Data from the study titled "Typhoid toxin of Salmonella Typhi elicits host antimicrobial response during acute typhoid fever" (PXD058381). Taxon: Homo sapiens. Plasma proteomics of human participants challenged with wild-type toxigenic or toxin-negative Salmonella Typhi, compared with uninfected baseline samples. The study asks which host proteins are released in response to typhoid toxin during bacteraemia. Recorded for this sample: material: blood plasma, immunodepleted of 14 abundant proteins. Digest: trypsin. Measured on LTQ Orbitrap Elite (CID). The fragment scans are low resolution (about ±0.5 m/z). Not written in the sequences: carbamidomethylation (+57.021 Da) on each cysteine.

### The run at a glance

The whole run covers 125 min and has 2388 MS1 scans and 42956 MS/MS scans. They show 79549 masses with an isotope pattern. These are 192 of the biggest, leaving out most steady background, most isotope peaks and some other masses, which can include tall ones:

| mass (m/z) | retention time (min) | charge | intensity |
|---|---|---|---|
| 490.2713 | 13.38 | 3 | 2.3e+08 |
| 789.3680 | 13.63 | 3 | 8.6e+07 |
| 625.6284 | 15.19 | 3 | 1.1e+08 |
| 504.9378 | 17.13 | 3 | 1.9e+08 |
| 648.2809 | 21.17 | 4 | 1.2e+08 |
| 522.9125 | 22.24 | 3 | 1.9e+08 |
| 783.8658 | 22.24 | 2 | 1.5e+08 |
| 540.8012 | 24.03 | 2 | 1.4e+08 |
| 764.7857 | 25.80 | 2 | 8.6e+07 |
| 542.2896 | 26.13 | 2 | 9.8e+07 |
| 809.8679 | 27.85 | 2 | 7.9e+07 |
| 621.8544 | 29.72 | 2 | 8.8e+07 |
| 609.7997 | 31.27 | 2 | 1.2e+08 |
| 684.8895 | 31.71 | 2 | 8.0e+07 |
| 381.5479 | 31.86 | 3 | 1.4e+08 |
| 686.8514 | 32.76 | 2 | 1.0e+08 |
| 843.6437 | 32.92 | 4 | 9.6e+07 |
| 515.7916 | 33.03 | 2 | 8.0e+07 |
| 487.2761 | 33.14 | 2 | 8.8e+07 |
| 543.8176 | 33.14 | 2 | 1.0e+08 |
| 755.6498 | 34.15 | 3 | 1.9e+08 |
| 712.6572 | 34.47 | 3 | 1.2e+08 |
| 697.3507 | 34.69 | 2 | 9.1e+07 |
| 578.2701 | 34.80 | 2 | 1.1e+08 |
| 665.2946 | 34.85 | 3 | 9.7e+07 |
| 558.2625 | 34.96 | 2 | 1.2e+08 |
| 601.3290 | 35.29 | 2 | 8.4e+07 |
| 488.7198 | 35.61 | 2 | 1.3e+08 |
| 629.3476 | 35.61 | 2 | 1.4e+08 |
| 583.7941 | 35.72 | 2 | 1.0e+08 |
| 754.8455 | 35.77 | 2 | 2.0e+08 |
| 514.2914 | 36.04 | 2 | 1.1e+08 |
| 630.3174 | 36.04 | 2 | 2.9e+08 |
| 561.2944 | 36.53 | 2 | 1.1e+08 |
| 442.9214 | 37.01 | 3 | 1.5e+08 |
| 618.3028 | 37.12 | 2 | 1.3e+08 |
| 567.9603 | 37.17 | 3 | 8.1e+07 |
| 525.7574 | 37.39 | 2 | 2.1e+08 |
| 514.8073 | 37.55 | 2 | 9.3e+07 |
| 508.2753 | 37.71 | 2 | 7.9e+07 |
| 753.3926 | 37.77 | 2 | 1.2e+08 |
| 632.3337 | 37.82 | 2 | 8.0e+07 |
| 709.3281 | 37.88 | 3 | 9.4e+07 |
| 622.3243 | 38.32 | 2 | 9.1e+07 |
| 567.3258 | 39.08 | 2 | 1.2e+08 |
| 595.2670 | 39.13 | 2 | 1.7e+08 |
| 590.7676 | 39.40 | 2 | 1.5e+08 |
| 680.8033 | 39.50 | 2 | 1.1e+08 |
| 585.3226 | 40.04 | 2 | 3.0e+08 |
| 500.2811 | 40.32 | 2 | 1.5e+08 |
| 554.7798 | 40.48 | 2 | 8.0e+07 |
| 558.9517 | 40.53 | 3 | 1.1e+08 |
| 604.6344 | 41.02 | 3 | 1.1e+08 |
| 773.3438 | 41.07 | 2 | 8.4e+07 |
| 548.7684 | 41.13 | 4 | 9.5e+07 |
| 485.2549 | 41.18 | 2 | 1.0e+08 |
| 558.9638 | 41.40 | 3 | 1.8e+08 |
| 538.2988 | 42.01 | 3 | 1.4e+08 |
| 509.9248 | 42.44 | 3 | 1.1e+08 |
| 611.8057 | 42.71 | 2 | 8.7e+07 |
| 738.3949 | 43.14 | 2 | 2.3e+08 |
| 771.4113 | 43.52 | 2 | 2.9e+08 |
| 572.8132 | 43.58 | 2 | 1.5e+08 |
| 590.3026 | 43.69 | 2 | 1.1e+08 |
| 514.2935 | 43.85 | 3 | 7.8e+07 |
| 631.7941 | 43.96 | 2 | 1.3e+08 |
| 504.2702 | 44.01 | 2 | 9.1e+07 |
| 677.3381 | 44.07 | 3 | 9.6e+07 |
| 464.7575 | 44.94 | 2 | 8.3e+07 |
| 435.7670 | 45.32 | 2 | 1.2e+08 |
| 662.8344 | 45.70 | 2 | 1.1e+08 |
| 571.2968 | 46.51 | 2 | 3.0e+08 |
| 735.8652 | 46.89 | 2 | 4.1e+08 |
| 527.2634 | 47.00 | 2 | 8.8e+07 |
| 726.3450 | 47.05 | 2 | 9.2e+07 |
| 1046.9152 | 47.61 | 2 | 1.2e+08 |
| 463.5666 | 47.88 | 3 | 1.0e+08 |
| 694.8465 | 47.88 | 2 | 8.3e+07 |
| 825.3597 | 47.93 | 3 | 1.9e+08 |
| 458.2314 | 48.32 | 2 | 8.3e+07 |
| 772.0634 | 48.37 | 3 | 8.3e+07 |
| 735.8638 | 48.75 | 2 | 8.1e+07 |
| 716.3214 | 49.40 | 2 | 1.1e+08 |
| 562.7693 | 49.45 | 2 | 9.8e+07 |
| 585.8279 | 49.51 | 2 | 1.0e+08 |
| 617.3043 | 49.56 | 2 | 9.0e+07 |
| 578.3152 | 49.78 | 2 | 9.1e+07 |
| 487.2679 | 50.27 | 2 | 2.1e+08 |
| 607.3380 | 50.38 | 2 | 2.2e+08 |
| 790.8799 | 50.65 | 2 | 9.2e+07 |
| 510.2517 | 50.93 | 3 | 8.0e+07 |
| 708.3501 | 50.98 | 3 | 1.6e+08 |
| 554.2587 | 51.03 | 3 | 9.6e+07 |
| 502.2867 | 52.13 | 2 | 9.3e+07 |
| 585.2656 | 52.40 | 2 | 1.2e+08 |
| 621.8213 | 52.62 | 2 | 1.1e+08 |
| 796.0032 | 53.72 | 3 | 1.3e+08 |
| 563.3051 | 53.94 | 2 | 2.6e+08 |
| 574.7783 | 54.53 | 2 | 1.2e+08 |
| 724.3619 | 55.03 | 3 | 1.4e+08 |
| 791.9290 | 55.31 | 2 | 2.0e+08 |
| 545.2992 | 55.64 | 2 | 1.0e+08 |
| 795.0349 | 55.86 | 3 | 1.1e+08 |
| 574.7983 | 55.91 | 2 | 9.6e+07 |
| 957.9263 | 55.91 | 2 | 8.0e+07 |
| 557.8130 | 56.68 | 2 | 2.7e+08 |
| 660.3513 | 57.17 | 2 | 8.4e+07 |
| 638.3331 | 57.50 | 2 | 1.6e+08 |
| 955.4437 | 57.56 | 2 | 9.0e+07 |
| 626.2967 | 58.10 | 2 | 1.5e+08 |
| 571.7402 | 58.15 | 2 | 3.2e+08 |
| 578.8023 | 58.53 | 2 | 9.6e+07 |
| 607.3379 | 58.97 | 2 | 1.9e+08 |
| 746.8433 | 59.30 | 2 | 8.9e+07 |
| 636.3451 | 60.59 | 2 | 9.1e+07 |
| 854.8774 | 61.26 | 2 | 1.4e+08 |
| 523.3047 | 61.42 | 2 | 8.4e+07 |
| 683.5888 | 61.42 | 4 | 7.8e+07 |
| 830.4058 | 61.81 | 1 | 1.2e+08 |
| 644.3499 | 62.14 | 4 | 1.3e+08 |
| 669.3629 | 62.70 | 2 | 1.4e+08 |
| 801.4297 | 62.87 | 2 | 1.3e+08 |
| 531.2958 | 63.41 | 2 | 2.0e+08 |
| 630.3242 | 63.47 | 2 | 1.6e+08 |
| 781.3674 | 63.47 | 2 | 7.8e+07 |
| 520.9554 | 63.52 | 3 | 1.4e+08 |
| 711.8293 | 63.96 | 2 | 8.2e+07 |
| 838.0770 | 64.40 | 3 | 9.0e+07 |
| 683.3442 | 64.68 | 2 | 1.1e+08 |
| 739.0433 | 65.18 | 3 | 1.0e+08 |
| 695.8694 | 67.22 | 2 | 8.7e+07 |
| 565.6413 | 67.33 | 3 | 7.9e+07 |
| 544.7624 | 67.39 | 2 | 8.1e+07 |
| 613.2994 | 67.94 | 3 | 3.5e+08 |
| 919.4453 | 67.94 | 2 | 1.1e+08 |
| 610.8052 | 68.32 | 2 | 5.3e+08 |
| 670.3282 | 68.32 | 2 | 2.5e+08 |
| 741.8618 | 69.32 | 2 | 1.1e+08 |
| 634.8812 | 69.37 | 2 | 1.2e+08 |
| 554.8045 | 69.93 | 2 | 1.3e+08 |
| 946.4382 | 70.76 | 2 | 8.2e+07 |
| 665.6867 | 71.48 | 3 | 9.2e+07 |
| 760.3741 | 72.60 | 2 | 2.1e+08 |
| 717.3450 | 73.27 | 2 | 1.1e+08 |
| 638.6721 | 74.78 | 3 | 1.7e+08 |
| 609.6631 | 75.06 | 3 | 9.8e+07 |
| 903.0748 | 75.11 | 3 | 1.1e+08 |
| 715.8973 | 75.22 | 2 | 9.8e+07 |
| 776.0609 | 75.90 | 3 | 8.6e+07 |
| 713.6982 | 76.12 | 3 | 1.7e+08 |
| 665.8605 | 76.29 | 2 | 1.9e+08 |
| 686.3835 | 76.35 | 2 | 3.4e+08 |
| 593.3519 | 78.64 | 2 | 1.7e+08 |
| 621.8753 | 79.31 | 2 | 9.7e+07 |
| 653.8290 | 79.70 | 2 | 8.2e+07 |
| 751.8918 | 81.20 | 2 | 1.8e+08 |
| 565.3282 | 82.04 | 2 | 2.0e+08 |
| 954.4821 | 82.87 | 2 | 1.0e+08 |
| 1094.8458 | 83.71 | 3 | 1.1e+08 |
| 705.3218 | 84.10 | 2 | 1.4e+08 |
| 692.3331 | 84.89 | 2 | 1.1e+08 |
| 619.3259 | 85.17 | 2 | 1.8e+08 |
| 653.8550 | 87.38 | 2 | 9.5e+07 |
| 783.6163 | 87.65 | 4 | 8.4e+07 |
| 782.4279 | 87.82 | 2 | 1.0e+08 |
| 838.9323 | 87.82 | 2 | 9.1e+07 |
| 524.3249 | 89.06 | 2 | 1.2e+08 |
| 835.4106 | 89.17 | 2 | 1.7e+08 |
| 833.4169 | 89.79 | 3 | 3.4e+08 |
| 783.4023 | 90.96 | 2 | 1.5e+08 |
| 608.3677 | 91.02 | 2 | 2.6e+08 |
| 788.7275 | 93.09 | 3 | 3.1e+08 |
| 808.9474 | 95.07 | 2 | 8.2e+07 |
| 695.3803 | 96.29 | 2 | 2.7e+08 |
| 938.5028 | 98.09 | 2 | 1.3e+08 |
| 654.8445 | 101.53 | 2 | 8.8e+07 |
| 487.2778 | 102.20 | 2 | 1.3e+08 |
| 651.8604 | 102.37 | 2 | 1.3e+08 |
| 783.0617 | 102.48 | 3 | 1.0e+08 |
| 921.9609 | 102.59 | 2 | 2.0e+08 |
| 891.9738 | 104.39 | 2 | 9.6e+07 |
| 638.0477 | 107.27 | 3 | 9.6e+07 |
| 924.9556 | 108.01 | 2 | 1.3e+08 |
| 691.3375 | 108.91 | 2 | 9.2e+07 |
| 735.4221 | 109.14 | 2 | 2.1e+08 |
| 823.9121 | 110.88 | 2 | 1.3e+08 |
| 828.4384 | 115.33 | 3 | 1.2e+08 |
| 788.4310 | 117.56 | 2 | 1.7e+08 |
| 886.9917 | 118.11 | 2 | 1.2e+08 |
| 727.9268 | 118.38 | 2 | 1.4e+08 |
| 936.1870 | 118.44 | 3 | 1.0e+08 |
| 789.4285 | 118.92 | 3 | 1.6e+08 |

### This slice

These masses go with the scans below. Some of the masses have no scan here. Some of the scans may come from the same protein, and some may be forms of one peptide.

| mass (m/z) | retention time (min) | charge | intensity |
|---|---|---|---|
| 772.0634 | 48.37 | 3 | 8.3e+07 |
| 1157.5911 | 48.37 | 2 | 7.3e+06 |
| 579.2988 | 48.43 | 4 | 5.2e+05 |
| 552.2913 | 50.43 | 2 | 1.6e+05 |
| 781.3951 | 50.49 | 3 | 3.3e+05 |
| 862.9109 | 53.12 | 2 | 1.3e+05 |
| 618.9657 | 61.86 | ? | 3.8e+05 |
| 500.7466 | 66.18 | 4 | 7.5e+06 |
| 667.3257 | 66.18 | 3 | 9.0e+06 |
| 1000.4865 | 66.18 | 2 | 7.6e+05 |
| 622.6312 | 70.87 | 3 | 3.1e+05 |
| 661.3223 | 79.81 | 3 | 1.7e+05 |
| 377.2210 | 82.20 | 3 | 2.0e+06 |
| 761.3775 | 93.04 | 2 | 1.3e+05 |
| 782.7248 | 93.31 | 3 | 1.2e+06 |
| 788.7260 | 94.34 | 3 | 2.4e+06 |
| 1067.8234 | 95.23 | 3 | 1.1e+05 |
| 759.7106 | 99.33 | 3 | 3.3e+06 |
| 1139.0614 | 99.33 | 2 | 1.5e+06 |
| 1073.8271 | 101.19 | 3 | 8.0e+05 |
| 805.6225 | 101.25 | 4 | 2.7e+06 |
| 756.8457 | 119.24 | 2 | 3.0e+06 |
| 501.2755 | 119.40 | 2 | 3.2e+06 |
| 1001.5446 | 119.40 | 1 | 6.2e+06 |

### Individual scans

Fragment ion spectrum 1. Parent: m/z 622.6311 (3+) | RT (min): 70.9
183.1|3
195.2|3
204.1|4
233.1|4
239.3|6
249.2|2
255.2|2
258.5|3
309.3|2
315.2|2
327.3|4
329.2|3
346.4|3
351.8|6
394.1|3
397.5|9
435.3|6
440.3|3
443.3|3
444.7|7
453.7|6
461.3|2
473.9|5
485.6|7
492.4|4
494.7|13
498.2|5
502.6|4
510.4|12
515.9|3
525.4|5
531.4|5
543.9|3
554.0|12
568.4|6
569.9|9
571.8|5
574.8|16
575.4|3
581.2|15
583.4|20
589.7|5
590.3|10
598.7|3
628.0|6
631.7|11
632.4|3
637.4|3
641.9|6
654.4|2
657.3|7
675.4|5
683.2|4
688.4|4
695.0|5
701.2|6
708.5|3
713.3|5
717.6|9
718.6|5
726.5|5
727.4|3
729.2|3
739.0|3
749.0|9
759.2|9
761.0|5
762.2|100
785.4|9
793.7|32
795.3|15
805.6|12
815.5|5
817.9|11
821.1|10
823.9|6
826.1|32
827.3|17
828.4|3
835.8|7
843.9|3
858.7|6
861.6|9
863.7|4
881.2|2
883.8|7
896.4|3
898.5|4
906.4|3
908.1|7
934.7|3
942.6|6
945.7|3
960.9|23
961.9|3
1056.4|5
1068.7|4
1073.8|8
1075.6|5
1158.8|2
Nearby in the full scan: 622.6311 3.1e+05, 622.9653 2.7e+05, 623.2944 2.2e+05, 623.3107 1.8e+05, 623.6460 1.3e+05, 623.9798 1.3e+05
What it could be:
* SGAQATWT(fo)ELPWPHEK [0.65]
* SGAQAT(fo)WTELPWPHEK [0.15]
Positional isomers that this scan does not fully resolve.
What each peak is for the first candidate: 510.4 (y4), 793.7 (y6), 762.2 (y12++), 826.1 (y13++), 861.6 (y14++), 960.9 (b9), 1073.8 (b10), 717.6 (y11-H2O++), 397.5 (b5-H2O or y6++), 961.9 (b9 13C)

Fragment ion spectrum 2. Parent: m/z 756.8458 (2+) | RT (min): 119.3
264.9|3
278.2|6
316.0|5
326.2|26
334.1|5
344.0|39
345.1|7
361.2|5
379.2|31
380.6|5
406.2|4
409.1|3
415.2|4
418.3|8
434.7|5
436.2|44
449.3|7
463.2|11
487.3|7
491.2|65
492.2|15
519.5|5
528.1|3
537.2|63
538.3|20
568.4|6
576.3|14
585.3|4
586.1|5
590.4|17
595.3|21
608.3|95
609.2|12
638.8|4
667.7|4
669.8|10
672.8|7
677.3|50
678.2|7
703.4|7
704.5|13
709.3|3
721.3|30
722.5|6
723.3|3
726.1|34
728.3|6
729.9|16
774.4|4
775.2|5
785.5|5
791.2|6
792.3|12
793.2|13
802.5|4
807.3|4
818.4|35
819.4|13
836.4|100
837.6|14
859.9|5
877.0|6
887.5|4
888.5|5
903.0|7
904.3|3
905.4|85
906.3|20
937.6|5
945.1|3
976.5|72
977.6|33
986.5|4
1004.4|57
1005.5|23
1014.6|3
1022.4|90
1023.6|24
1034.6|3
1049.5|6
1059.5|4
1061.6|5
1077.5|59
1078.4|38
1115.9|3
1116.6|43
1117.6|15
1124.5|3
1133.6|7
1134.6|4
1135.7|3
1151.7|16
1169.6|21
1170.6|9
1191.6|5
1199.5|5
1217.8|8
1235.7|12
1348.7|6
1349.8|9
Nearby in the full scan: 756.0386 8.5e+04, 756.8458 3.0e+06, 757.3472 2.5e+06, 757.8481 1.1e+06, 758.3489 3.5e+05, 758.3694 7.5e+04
What it could be:
* (fo)-EWFWDLATGTMK [0.90]
What each peak is: 278.2 (y2), 379.2 (y3), 436.2 (y4), 537.2 (y5), 608.3 (y6), 721.3 (y7), 836.4 (y8), 1022.4 (y9), 1169.6 (y10), 585.3 (y10++), 344.0 (b2), 491.2 (b3), 677.3 (b4), 792.3 (b5), 905.4 (b6), 976.5 (b7), 1077.5 (b8), 418.3 (y4-H2O), 590.4 (y6-H2O), 703.4 (y7-H2O), 576.3 (y10-H2O++), 326.2 (b2-H2O), 774.4 (b5-H2O), 887.5 (b6-H2O), 1059.5 (b8-H2O), 463.2 (a3), 1049.5 (a8), 492.2 (b3 13C), 538.3 (y5 13C), 609.2 (y6 13C), 678.2 (b4 13C), 722.5 (y7 13C), 837.6 (y8 13C), 906.3 (b6 13C), 977.6 (b7 13C), 1023.6 (y9 13C), 1078.4 (b8 13C), 1170.6 (y10 13C)

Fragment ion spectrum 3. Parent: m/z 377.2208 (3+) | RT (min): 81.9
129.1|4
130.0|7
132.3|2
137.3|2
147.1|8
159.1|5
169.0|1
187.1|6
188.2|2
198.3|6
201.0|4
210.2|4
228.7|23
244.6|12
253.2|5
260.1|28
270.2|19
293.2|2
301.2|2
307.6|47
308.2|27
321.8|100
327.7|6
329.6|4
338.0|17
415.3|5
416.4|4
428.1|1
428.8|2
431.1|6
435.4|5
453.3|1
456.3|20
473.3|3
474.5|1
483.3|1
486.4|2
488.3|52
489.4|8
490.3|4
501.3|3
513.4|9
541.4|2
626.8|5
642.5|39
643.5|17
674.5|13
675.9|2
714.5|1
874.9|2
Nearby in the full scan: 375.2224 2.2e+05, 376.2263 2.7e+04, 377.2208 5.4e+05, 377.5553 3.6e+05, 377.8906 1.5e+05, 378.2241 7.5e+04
What it could be:
* RLWWLDLK [0.99]
What each peak is: 147.1 (y1), 260.1 (y2), 488.3 (y4), 244.6 (y4++), 674.5 (y5), 338.0 (y5++), 270.2 (b2), 456.3 (b3), 228.7 (b3++), 642.5 (b4), 321.8 (b4++), 130.0 (y1-NH3), 253.2 (b2-NH3), 159.1 (imm W), 489.4 (y4 13C), 643.5 (b4 13C)

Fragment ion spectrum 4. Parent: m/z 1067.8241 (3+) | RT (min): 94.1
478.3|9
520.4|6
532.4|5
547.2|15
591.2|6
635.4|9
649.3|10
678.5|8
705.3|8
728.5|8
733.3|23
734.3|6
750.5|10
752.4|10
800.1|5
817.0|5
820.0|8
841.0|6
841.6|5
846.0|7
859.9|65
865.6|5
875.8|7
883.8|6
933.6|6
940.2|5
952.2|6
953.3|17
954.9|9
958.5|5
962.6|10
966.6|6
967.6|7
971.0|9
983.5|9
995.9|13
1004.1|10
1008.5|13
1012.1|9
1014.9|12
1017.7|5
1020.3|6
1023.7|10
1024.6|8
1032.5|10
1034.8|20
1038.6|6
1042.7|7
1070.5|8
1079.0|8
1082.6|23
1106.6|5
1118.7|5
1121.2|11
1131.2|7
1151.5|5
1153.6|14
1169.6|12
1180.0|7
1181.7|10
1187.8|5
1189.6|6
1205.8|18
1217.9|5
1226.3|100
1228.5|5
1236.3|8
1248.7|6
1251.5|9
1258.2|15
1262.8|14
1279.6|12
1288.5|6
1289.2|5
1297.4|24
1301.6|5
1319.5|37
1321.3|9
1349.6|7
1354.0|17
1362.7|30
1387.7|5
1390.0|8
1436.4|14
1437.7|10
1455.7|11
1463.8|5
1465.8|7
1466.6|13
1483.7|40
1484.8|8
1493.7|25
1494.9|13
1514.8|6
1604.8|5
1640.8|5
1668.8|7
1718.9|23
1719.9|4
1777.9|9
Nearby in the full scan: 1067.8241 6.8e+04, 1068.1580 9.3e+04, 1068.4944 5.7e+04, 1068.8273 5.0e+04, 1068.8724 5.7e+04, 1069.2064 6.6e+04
What it could be:
* D(-h2o)GWHSWPIAHQWPQGPSAVDAAFSWEEK [0.85]
* DGWHS(-h2o)WPIAHQWPQGPSAVDAAFSWEEK [0.05]
Positional isomers that this scan does not fully resolve.
What each peak is for the first candidate: 678.5 (y5), 1082.6 (y9), 1181.7 (y10), 1493.7 (y14), 1718.9 (y16), 859.9 (y16++), 953.3 (y17++), 1121.2 (y20++), 1226.3 (y22++), 1319.5 (y23++), 1362.7 (y24++), 478.3 (b4), 1032.5 (b9), 1169.6 (b10), 649.3 (b11++), 1483.7 (b12), 1153.6 (b21++), 1262.8 (b23++), 1463.8 (b26++), 547.2 (b5-H2O), 733.3 (b6-H2O), 1151.5 (b10-H2O), 1279.6 (b11-H2O), 1465.8 (b12-H2O), 1466.6 (b12-NH3), 1297.4 (b24-H2O++ or b11), 734.3 (b6-H2O 13C), 1484.8 (b12 13C), 1494.9 (y14 13C), 1719.9 (y16 13C)

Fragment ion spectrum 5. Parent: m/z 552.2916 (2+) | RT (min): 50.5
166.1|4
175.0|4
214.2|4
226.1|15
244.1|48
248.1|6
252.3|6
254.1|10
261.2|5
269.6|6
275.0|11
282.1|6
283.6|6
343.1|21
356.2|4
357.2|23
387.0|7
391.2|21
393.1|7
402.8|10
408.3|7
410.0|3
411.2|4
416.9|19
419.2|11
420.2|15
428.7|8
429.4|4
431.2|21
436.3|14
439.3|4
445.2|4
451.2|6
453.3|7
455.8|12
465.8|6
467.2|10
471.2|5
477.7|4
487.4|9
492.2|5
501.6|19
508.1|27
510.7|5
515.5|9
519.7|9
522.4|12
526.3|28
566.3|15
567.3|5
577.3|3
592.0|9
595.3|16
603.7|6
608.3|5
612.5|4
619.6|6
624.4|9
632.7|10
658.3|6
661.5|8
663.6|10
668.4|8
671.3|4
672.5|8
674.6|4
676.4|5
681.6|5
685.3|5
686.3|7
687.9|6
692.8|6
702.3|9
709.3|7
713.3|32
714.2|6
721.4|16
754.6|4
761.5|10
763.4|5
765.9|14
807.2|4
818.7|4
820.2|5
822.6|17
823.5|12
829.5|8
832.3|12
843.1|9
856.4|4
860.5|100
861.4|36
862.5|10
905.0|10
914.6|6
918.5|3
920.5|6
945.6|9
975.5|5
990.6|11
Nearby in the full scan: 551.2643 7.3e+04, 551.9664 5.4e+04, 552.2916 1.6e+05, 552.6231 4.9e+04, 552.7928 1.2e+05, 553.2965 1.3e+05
What it could be:
* (fo)-RPHFFFPK [0.65]
What each peak is: 244.1 (y2), 282.1 (b2), 419.2 (b3), 566.3 (b4), 713.3 (b5), 860.5 (b6), 226.1 (y2-H2O), 254.1 (a2), 391.2 (y3 or a3), 567.3 (b4 13C), 714.2 (b5 13C), 861.4 (b6 13C)

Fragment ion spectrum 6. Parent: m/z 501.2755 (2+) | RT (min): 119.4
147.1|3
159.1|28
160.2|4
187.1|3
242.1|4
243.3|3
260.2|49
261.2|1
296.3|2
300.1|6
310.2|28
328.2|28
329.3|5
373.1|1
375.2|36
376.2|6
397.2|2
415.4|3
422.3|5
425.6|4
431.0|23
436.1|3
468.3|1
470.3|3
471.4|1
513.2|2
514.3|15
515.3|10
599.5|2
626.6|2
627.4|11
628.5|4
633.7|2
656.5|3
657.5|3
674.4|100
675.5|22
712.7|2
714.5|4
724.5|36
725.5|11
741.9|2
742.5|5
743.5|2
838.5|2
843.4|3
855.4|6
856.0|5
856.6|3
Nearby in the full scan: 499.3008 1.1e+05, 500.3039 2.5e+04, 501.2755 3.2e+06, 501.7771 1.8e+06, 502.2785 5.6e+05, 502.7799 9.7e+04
Against scan 3, the neutral mass is about 128.10 Da lighter. Shared peaks include scan 3's y1, y2 and y5. Moved by the same mass: that scan's b3 to 328.2 (b2 here), b4 to 514.3 (b3 here).
What it could be:
* (fo)-LWWLDLK [0.85]
What each peak is: 147.1 (y1), 260.2 (y2), 375.2 (y3), 674.4 (y5), 431.0 (y6++), 328.2 (b2), 514.3 (b3), 627.4 (b4), 742.5 (b5), 855.4 (b6), 242.1 (y2-H2O), 470.3 (y4-H2O), 656.5 (y5-H2O), 843.4 (y6-NH3), 310.2 (b2-H2O), 300.1 (a2), 159.1 (imm W), 376.2 (y3 13C), 628.5 (b4 13C), 675.5 (y5 13C), 743.5 (b5 13C)

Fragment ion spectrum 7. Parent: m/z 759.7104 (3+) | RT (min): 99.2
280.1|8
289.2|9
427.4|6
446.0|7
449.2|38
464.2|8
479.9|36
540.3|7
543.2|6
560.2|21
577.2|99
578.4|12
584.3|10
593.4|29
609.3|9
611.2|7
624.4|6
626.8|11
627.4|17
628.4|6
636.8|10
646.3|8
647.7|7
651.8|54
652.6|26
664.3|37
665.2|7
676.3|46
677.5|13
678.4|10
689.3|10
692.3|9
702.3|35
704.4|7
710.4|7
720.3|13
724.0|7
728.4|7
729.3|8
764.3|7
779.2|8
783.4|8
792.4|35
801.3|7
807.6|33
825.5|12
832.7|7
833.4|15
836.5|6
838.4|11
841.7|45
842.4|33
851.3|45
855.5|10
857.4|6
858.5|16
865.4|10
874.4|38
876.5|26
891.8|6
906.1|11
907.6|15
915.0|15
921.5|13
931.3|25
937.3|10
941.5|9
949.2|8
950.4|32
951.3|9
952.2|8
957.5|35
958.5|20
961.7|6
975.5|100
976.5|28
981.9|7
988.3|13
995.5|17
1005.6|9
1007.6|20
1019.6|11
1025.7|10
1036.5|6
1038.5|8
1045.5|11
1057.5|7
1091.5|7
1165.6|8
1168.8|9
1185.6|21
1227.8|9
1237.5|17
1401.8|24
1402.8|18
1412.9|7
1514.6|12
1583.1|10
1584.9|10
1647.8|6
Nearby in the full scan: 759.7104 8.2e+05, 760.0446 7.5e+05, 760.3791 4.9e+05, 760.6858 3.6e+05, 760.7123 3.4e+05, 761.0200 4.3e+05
What it could be:
* QGYDLSPLTPLSELSVQCNR [0.99]
What each peak is: 449.2 (y3), 676.3 (y5), 876.5 (y7), 1005.6 (y8), 651.8 (y11++), 702.3 (y12++), 807.6 (y14++), 907.6 (y16++), 464.2 (b4), 664.3 (b6), 874.4 (b8), 975.5 (b9), 1185.6 (b11), 593.4 (b11++), 636.8 (b12++), 1401.8 (b13), 801.3 (b15++), 915.0 (b17++), 995.5 (b18++), 858.5 (y7-H2O), 646.3 (b6-H2O), 857.4 (b8-NH3), 957.5 (b9-H2O), 584.3 (b11-H2O++), 692.3 (b13-H2O++), 792.4 (b15-H2O++), 906.1 (b17-H2O++), 289.2 (y2 or y4++), 560.2 (b5-NH3 or y4-NH3), 577.2 (y4 or b5), 851.3 (y15++ or b16++), 665.2 (b6 13C), 677.5 (y5 13C), 958.5 (b9-H2O 13C), 976.5 (b9 13C), 1402.8 (b13 13C)

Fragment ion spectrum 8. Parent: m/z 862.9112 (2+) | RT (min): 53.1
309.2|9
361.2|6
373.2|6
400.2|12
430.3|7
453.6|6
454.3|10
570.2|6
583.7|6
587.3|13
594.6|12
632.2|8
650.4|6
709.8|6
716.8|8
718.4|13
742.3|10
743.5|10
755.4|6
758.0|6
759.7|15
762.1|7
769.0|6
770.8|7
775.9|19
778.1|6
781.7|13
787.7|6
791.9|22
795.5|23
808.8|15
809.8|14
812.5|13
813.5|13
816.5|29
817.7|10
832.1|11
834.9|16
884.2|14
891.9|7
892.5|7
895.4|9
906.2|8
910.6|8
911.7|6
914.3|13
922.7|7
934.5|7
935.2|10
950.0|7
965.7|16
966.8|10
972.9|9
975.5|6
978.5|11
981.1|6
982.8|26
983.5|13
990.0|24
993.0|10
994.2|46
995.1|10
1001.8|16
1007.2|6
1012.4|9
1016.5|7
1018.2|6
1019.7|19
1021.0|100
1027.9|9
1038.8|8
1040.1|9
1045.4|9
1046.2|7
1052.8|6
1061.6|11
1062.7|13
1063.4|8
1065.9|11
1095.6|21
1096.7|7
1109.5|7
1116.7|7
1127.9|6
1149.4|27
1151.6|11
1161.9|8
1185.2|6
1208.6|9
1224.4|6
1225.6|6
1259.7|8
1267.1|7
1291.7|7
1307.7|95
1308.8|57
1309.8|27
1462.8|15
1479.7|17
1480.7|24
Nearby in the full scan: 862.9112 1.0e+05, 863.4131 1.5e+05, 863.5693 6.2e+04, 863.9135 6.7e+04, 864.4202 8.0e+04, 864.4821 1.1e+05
What it could be:
* (fo)-CTKPDLSNGYISDVK [0.90]
What each peak is: 361.2 (y3), 1095.6 (y10), 1307.7 (y12), 718.4 (y13++), 769.0 (y14++), 1479.7 (b13), 430.3 (y4-H2O), 400.2 (b3-H2O), 812.5 (b7-H2O), 813.5 (b7-NH3), 983.5 (b9-H2O), 1259.7 (b11-H2O), 1462.8 (b13-NH3), 1096.7 (y10 13C), 1308.8 (y12 13C)

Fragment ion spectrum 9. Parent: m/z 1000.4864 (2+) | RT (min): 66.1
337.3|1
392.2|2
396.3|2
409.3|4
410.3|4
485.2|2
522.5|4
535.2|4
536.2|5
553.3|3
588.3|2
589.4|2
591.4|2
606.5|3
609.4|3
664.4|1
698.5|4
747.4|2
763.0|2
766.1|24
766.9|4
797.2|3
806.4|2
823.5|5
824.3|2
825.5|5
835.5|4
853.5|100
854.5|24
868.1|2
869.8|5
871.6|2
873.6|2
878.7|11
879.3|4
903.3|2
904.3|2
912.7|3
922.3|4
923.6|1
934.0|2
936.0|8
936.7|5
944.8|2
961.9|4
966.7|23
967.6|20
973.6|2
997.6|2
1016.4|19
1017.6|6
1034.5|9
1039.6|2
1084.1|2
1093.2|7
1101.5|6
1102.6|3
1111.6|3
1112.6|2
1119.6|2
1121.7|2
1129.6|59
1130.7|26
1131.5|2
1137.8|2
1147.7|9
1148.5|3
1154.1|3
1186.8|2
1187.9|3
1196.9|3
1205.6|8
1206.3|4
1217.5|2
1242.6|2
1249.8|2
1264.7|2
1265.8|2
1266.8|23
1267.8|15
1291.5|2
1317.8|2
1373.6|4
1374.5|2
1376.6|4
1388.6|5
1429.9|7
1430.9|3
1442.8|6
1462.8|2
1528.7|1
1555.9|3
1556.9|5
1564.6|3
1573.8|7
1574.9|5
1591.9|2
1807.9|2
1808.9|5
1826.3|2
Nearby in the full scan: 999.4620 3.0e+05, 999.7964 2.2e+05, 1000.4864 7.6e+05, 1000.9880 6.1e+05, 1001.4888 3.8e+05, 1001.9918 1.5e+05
What it could be:
* EPQDTYHYLPFSLPHR [0.99]
What each peak is: 409.3 (y3), 522.5 (y4), 609.4 (y5), 966.7 (y8), 1266.8 (y10), 1429.9 (y11), 766.1 (y12++), 823.5 (y13++), 936.0 (y15++), 871.6 (b7), 1034.5 (b8), 1147.7 (b9), 835.5 (y7-H2O), 1111.6 (y9-H2O), 878.7 (y14-H2O++), 337.3 (b3-H2O), 553.3 (b5-H2O), 1016.4 (b8-H2O), 1573.8 (b13-H2O), 1807.9 (b15-H2O), 1808.9 (b15-NH3), 1119.6 (a9), 853.5 (y7 or b7-H2O), 1129.6 (y9 or b9-H2O), 1148.5 (b9 13C), 1267.8 (y10 13C), 1430.9 (y11 13C)

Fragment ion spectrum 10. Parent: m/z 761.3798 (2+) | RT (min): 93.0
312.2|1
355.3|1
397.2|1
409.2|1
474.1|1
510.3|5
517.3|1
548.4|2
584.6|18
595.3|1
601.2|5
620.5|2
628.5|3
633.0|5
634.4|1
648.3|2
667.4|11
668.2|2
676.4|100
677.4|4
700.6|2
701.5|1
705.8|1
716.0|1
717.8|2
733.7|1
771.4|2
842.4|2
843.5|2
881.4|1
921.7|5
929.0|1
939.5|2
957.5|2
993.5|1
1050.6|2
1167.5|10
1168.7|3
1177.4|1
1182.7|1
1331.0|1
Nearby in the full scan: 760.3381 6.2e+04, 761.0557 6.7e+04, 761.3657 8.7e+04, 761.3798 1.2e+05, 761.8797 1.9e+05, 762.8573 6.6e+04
What it could be:
* GIPSPLDAAVECHR [0.99]
What each peak is: 601.2 (y4), 771.4 (y6), 842.4 (y7), 1167.5 (y10), 584.6 (y10++), 676.4 (y12++), 921.7 (b10), 1050.6 (b11), 667.4 (y12-H2O++), 1168.7 (y10 13C)

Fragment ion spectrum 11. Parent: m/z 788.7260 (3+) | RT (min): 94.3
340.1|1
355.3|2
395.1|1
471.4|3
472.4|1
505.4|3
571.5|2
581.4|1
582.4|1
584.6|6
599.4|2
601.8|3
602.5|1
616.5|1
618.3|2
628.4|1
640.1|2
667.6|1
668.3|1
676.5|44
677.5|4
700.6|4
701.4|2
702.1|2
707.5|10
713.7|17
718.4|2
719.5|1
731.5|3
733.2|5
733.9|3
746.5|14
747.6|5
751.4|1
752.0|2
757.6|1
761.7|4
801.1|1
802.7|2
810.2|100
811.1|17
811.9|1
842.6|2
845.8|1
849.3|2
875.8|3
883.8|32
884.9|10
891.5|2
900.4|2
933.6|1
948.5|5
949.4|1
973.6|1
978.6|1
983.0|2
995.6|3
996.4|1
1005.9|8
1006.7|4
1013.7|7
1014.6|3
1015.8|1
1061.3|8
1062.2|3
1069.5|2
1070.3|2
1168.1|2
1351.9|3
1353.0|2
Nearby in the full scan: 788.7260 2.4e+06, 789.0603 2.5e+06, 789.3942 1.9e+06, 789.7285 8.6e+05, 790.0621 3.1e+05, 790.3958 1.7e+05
Relative to scan 10, this peptide measures about 842.41 Da heavier. Shared peaks include scan 10's y7, y10++ and y12++.
What it could be:
* LLQDEFPGIPSPLDAAVECHR [0.99]
What each peak is: 700.6 (y5), 842.6 (y7), 584.6 (y10++), 1351.9 (y12), 676.5 (y12++), 733.2 (y13++), 761.7 (y14++), 810.2 (y15++), 883.8 (y16++), 1005.9 (y18++), 713.7 (y19+++), 355.3 (b3), 599.4 (b5), 746.5 (b6), 1013.7 (b9), 707.5 (y19-H2O+++), 571.5 (a5), 747.6 (b6 13C), 1014.6 (b9 13C), 1353.0 (y12 13C)

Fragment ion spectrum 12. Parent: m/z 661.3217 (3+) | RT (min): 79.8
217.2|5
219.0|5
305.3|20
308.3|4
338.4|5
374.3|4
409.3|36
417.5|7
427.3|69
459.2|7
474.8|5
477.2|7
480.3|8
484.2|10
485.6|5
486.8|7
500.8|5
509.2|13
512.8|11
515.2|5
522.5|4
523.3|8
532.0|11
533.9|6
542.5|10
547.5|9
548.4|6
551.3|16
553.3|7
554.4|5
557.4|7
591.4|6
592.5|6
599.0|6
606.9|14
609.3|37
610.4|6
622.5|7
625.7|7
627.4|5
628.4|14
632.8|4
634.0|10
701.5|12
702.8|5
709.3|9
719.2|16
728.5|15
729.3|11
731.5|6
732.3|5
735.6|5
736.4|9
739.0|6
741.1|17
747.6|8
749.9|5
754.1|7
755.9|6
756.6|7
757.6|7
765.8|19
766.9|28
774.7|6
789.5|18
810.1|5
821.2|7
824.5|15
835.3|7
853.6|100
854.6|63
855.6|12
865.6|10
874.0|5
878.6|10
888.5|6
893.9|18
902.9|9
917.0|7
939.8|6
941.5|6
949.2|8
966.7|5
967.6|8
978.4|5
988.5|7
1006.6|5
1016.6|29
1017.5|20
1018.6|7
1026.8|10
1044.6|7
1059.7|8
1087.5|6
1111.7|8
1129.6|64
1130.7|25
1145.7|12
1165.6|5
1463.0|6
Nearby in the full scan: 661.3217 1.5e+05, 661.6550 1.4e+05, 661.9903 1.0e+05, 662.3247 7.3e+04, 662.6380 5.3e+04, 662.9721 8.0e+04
Against scan 9, this peptide measures about 18.01 Da lighter. Recurring here: that scan's y3, y4, y5, y8 and y12++. Moved by the same mass: scan 9's b8 to 1016.6.
What it could be:
* EPQD(-h2o)TYHYLPFSLPHR [0.75]
* E(-h2o)PQDTYHYLPFSLPHR [0.10]
Positional isomers that this scan does not fully resolve.
What each peak is for the first candidate: 409.3 (y3), 522.5 (y4), 609.3 (y5), 305.3 (y5++), 756.6 (y6), 853.6 (y7), 966.7 (y8), 484.2 (y8++), 634.0 (y10++), 765.8 (y12++), 878.6 (y14++), 553.3 (b5), 1016.6 (b8), 509.2 (b8++), 591.4 (y5-H2O), 427.3 (b7++ or y7++), 1129.6 (b9 or y9), 610.4 (y5 13C), 854.6 (y7 13C), 1017.5 (b8 13C)

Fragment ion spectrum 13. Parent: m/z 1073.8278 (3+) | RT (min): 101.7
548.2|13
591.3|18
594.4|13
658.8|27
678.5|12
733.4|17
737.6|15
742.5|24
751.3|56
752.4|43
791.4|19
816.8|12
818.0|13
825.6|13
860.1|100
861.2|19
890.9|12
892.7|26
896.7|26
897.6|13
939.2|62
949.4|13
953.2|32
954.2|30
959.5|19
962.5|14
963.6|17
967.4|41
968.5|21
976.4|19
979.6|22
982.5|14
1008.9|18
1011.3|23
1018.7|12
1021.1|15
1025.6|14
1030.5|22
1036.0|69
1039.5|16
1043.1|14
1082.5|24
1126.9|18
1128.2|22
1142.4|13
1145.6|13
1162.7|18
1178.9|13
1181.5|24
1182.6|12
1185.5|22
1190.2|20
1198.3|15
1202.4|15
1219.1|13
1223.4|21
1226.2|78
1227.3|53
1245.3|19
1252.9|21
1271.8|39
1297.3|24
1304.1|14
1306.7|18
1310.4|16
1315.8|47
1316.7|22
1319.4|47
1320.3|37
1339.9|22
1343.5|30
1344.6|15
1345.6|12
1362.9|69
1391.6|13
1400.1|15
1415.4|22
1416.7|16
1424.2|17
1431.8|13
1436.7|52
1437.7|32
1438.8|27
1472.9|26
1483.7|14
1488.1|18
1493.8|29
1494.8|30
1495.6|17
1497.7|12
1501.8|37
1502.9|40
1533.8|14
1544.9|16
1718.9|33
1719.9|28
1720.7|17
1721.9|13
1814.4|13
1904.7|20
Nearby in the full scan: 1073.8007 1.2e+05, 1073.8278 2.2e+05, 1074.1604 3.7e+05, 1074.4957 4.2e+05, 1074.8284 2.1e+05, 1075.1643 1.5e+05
Relative to scan 4, the neutral mass is about 18.01 Da heavier. The peaks in common include that scan's y10, y14, y16, y16++, y17++, y22++, y23++ and y24++. Shifted by that mass, divided by the ion's charge: that scan's b12 to 1501.8, b21++ to 1162.7, b23++ to 1271.8, b26++ to 1472.9.
What it could be:
* DGWHSWPIAHQWPQGPSAVDAAFSWEEK [0.99]
What each peak is: 591.3 (y4), 678.5 (y5), 825.6 (y6), 896.7 (y7), 967.4 (y8), 1082.5 (y9), 1181.5 (y10), 1339.9 (y12), 1436.7 (y13), 1493.8 (y14), 1718.9 (y16), 860.1 (y16++), 953.2 (y17++), 1226.2 (y22++), 818.0 (y22+++), 1319.4 (y23++), 1362.9 (y24++), 979.6 (b8), 594.4 (b10++), 1315.8 (b11), 1501.8 (b12), 892.7 (b15++), 1126.9 (b20++), 1162.7 (b21++), 1198.3 (b22++), 1271.8 (b23++), 939.2 (b25+++), 1472.9 (b26++), 1483.7 (b12-H2O), 751.3 (b12++ or b6-H2O), 897.6 (y7 13C), 968.5 (y8 13C), 1182.6 (y10 13C), 1316.7 (b11 13C), 1437.7 (y13 13C), 1494.8 (y14 13C), 1502.9 (b12 13C), 1719.9 (y16 13C)

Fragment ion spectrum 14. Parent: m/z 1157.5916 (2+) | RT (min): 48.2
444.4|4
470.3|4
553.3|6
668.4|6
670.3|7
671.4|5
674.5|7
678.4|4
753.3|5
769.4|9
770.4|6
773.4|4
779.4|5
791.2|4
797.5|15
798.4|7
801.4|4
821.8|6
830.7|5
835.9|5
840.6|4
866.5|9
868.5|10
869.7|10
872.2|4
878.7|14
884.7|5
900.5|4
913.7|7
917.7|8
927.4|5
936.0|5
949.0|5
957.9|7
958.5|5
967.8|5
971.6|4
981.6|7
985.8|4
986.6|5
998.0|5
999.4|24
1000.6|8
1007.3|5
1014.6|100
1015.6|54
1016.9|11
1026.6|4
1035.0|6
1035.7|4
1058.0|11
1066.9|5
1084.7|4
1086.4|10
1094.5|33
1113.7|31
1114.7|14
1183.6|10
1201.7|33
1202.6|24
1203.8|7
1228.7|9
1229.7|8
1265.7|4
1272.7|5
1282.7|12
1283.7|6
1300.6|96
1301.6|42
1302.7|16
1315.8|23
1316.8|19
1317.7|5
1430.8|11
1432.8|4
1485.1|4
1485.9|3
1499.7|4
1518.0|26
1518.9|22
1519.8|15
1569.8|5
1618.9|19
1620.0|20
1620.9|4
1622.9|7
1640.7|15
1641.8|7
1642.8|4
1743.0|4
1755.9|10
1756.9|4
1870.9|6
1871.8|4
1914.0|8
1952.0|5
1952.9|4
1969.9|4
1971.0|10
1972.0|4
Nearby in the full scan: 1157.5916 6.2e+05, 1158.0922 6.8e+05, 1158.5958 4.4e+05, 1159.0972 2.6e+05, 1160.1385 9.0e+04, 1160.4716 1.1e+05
What it could be:
* VTTVASHTSDSDVPSGVTEVVVK [0.99]
What each peak is: 674.5 (y6), 773.4 (y7), 830.7 (y8), 917.7 (y9), 1014.6 (y10), 1113.7 (y11), 1228.7 (y12), 1315.8 (y13), 1430.8 (y14), 1518.0 (y15), 1618.9 (y16), 1755.9 (y17), 878.7 (y17++), 1914.0 (y19), 797.5 (b8), 999.4 (b10), 1201.7 (b12), 1300.6 (b13), 1640.7 (b17), 1870.9 (b19), 1969.9 (b20), 900.5 (y9-NH3), 1499.7 (y15-H2O), 678.4 (b7-H2O), 779.4 (b8-H2O), 866.5 (b9-H2O), 981.6 (b10-H2O), 1183.6 (b12-H2O), 1282.7 (b13-H2O), 1622.9 (b17-H2O), 1952.0 (b20-H2O), 668.4 (a7), 769.4 (a8), 971.6 (a10), 1272.7 (a13), 798.4 (b8 13C), 1000.6 (b10 13C), 1015.6 (y10 13C), 1114.7 (y11 13C), 1202.6 (b12 13C), 1229.7 (y12 13C), 1283.7 (b13-H2O 13C), 1301.6 (b13 13C), 1316.8 (y13 13C), 1518.9 (y15 13C), 1620.0 (y16 13C), 1641.8 (b17 13C), 1756.9 (y17 13C), 1871.8 (b19 13C), 1952.9 (b20-H2O 13C)

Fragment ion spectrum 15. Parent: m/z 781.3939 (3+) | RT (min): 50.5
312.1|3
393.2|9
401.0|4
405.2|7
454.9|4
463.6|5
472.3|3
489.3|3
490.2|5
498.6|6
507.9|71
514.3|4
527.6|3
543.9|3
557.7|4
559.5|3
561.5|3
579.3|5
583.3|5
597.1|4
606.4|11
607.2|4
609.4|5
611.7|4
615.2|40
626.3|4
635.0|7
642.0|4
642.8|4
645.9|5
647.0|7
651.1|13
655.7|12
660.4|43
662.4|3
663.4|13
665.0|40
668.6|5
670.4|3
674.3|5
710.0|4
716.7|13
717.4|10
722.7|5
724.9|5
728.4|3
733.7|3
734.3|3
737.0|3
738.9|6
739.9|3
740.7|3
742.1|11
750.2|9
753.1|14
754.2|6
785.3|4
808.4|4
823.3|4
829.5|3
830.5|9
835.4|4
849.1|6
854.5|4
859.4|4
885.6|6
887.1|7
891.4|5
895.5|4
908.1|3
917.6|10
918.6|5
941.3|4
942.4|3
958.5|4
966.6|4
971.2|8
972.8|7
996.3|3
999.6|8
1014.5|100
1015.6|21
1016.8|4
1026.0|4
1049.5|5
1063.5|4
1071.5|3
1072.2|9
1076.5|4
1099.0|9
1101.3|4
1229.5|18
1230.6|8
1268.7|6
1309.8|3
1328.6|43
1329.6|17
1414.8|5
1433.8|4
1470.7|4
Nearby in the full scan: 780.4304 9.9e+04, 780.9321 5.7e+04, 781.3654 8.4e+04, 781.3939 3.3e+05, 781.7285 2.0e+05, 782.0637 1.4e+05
What it could be:
* VTTVASHTS(fo)DSDVPSGVTEVVVK [0.30]
* VTTVAS(fo)HTSDSDVPSGVTEVVVK [0.25]
* VTTVASHT(fo)SDSDVPSGVTEVVVK [0.15]
* (fo)-VTTVASHTSDSDVPSGVTEVVVK [0.10]
Positional isomers that this scan does not fully resolve.
What each peak is for the first candidate: 674.3 (y6), 830.5 (y8), 917.6 (y9), 1014.5 (y10), 507.9 (y10++), 971.2 (y19++), 1071.5 (y21++), 472.3 (b5), 1229.5 (b12), 1328.6 (b13), 665.0 (b13++), 655.7 (b13-H2O++), 606.4 (b12-H2O++ or y12-NH3++), 615.2 (b12++ or y12++), 918.6 (y9 13C), 1015.6 (y10 13C), 1230.6 (b12 13C), 1329.6 (b13 13C)

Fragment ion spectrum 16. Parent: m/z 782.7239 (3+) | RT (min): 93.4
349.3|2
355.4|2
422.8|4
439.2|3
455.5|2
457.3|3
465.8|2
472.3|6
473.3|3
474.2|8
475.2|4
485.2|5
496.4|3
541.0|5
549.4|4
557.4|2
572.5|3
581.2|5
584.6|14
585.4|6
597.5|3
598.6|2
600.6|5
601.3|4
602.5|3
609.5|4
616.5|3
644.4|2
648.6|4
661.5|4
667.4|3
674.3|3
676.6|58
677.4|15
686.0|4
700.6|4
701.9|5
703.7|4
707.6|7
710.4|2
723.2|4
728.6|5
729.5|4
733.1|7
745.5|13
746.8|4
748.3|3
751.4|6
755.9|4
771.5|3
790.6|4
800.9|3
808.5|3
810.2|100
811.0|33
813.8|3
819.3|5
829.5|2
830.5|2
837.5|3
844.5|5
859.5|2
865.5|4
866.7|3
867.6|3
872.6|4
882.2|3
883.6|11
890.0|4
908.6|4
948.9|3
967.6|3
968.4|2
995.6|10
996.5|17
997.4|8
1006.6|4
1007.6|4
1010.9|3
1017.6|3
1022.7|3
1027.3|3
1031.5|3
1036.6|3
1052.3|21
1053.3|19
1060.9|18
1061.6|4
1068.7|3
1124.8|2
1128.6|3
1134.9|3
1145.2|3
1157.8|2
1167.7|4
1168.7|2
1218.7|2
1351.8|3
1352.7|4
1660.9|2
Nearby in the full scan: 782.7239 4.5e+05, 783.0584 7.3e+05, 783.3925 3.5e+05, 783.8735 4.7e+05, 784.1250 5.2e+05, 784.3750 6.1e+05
Compared with scan 11, the neutral mass is about 18.01 Da lighter. Shared peaks include scan 11's b3, y10++, y12, y12++, y13++, y15++ and y16++. Shifted by that mass, divided by the ion's charge: that scan's b9 to 995.6, y18++ to 996.5.
What it could be:
* LLQD(-h2o)EFPGIPSPLDAAVECHR [0.65]
* LLQDE(-h2o)FPGIPSPLDAAVECHR [0.25]
Positional isomers that this scan does not fully resolve.
What each peak is for the first candidate: 472.3 (y3), 771.5 (y6), 1167.7 (y10), 584.6 (y10++), 1351.8 (y12), 676.6 (y12++), 733.1 (y13++), 810.2 (y15++), 883.6 (y16++), 996.5 (y18++), 1060.9 (y19++), 355.4 (b3), 995.6 (b9), 710.4 (b6-H2O), 1168.7 (y10 13C)

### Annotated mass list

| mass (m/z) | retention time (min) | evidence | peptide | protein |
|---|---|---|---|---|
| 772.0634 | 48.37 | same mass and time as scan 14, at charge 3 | VTTVASHTSDSDVPSGVTEVVVK | CLU |
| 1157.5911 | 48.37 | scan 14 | VTTVASHTSDSDVPSGVTEVVVK | CLU |
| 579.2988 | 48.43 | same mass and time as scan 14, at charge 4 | VTTVASHTSDSDVPSGVTEVVVK | CLU |
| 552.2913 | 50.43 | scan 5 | (fo)-RPHFFFPK (uncertain) | CLU, if the peptide is right |
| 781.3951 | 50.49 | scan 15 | VTTVASHTS(fo)DSDVPSGVTEVVVK (only a guess) | CLU, if the peptide is right |
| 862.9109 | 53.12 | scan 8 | (fo)-CTKPDLSNGYISDVK | F13B |
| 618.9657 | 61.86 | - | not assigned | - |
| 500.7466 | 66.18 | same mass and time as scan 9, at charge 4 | EPQDTYHYLPFSLPHR | CLU |
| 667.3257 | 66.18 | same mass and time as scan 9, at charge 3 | EPQDTYHYLPFSLPHR | CLU |
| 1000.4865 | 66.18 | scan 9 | EPQDTYHYLPFSLPHR | CLU |
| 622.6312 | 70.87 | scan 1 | SGAQATWT(fo)ELPWPHEK (uncertain) | HPX, if the peptide is right |
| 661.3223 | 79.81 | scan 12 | EPQD(-h2o)TYHYLPFSLPHR (site uncertain) | CLU |
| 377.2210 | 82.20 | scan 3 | RLWWLDLK | HPX |
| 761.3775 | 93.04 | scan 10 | GIPSPLDAAVECHR | HPX |
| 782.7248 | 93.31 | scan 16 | LLQD(-h2o)EFPGIPSPLDAAVECHR (site uncertain) | HPX |
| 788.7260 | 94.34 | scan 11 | LLQDEFPGIPSPLDAAVECHR | HPX |
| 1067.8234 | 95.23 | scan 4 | D(-h2o)GWHSWPIAHQWPQGPSAVDAAFSWEEK (site uncertain) | HPX |
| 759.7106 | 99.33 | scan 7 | QGYDLSPLTPLSELSVQCNR | F13B |
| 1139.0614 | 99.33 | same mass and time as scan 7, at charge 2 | QGYDLSPLTPLSELSVQCNR | F13B |
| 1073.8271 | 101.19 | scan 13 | DGWHSWPIAHQWPQGPSAVDAAFSWEEK | HPX |
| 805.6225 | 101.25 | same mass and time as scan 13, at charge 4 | DGWHSWPIAHQWPQGPSAVDAAFSWEEK | HPX |
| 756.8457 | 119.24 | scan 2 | (fo)-EWFWDLATGTMK | HPX |
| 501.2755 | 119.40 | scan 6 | (fo)-LWWLDLK | HPX |
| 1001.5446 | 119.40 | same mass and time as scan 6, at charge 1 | (fo)-LWWLDLK | HPX |

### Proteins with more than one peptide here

- Scans 2, 3, 4, 6, 10, 11, 13 and 16: 6 peptides of Hemopexin (HPX, P02790). These scans cover residues 131-151, 167-178, 290-317 and 379-386 of its 462 residues. Scan 1 may belong here too.
- Scans 7 and 8: 2 peptides of Coagulation factor XIII B chain (F13B, P05160). These scans cover residues 91-105 and 488-507 of its 661 residues.
- Scans 9, 12 and 14: 2 peptides of Clusterin (CLU, P10909). These scans cover residues 199-214 and 386-408 of its 449 residues. Scans 5 and 15 may belong here too.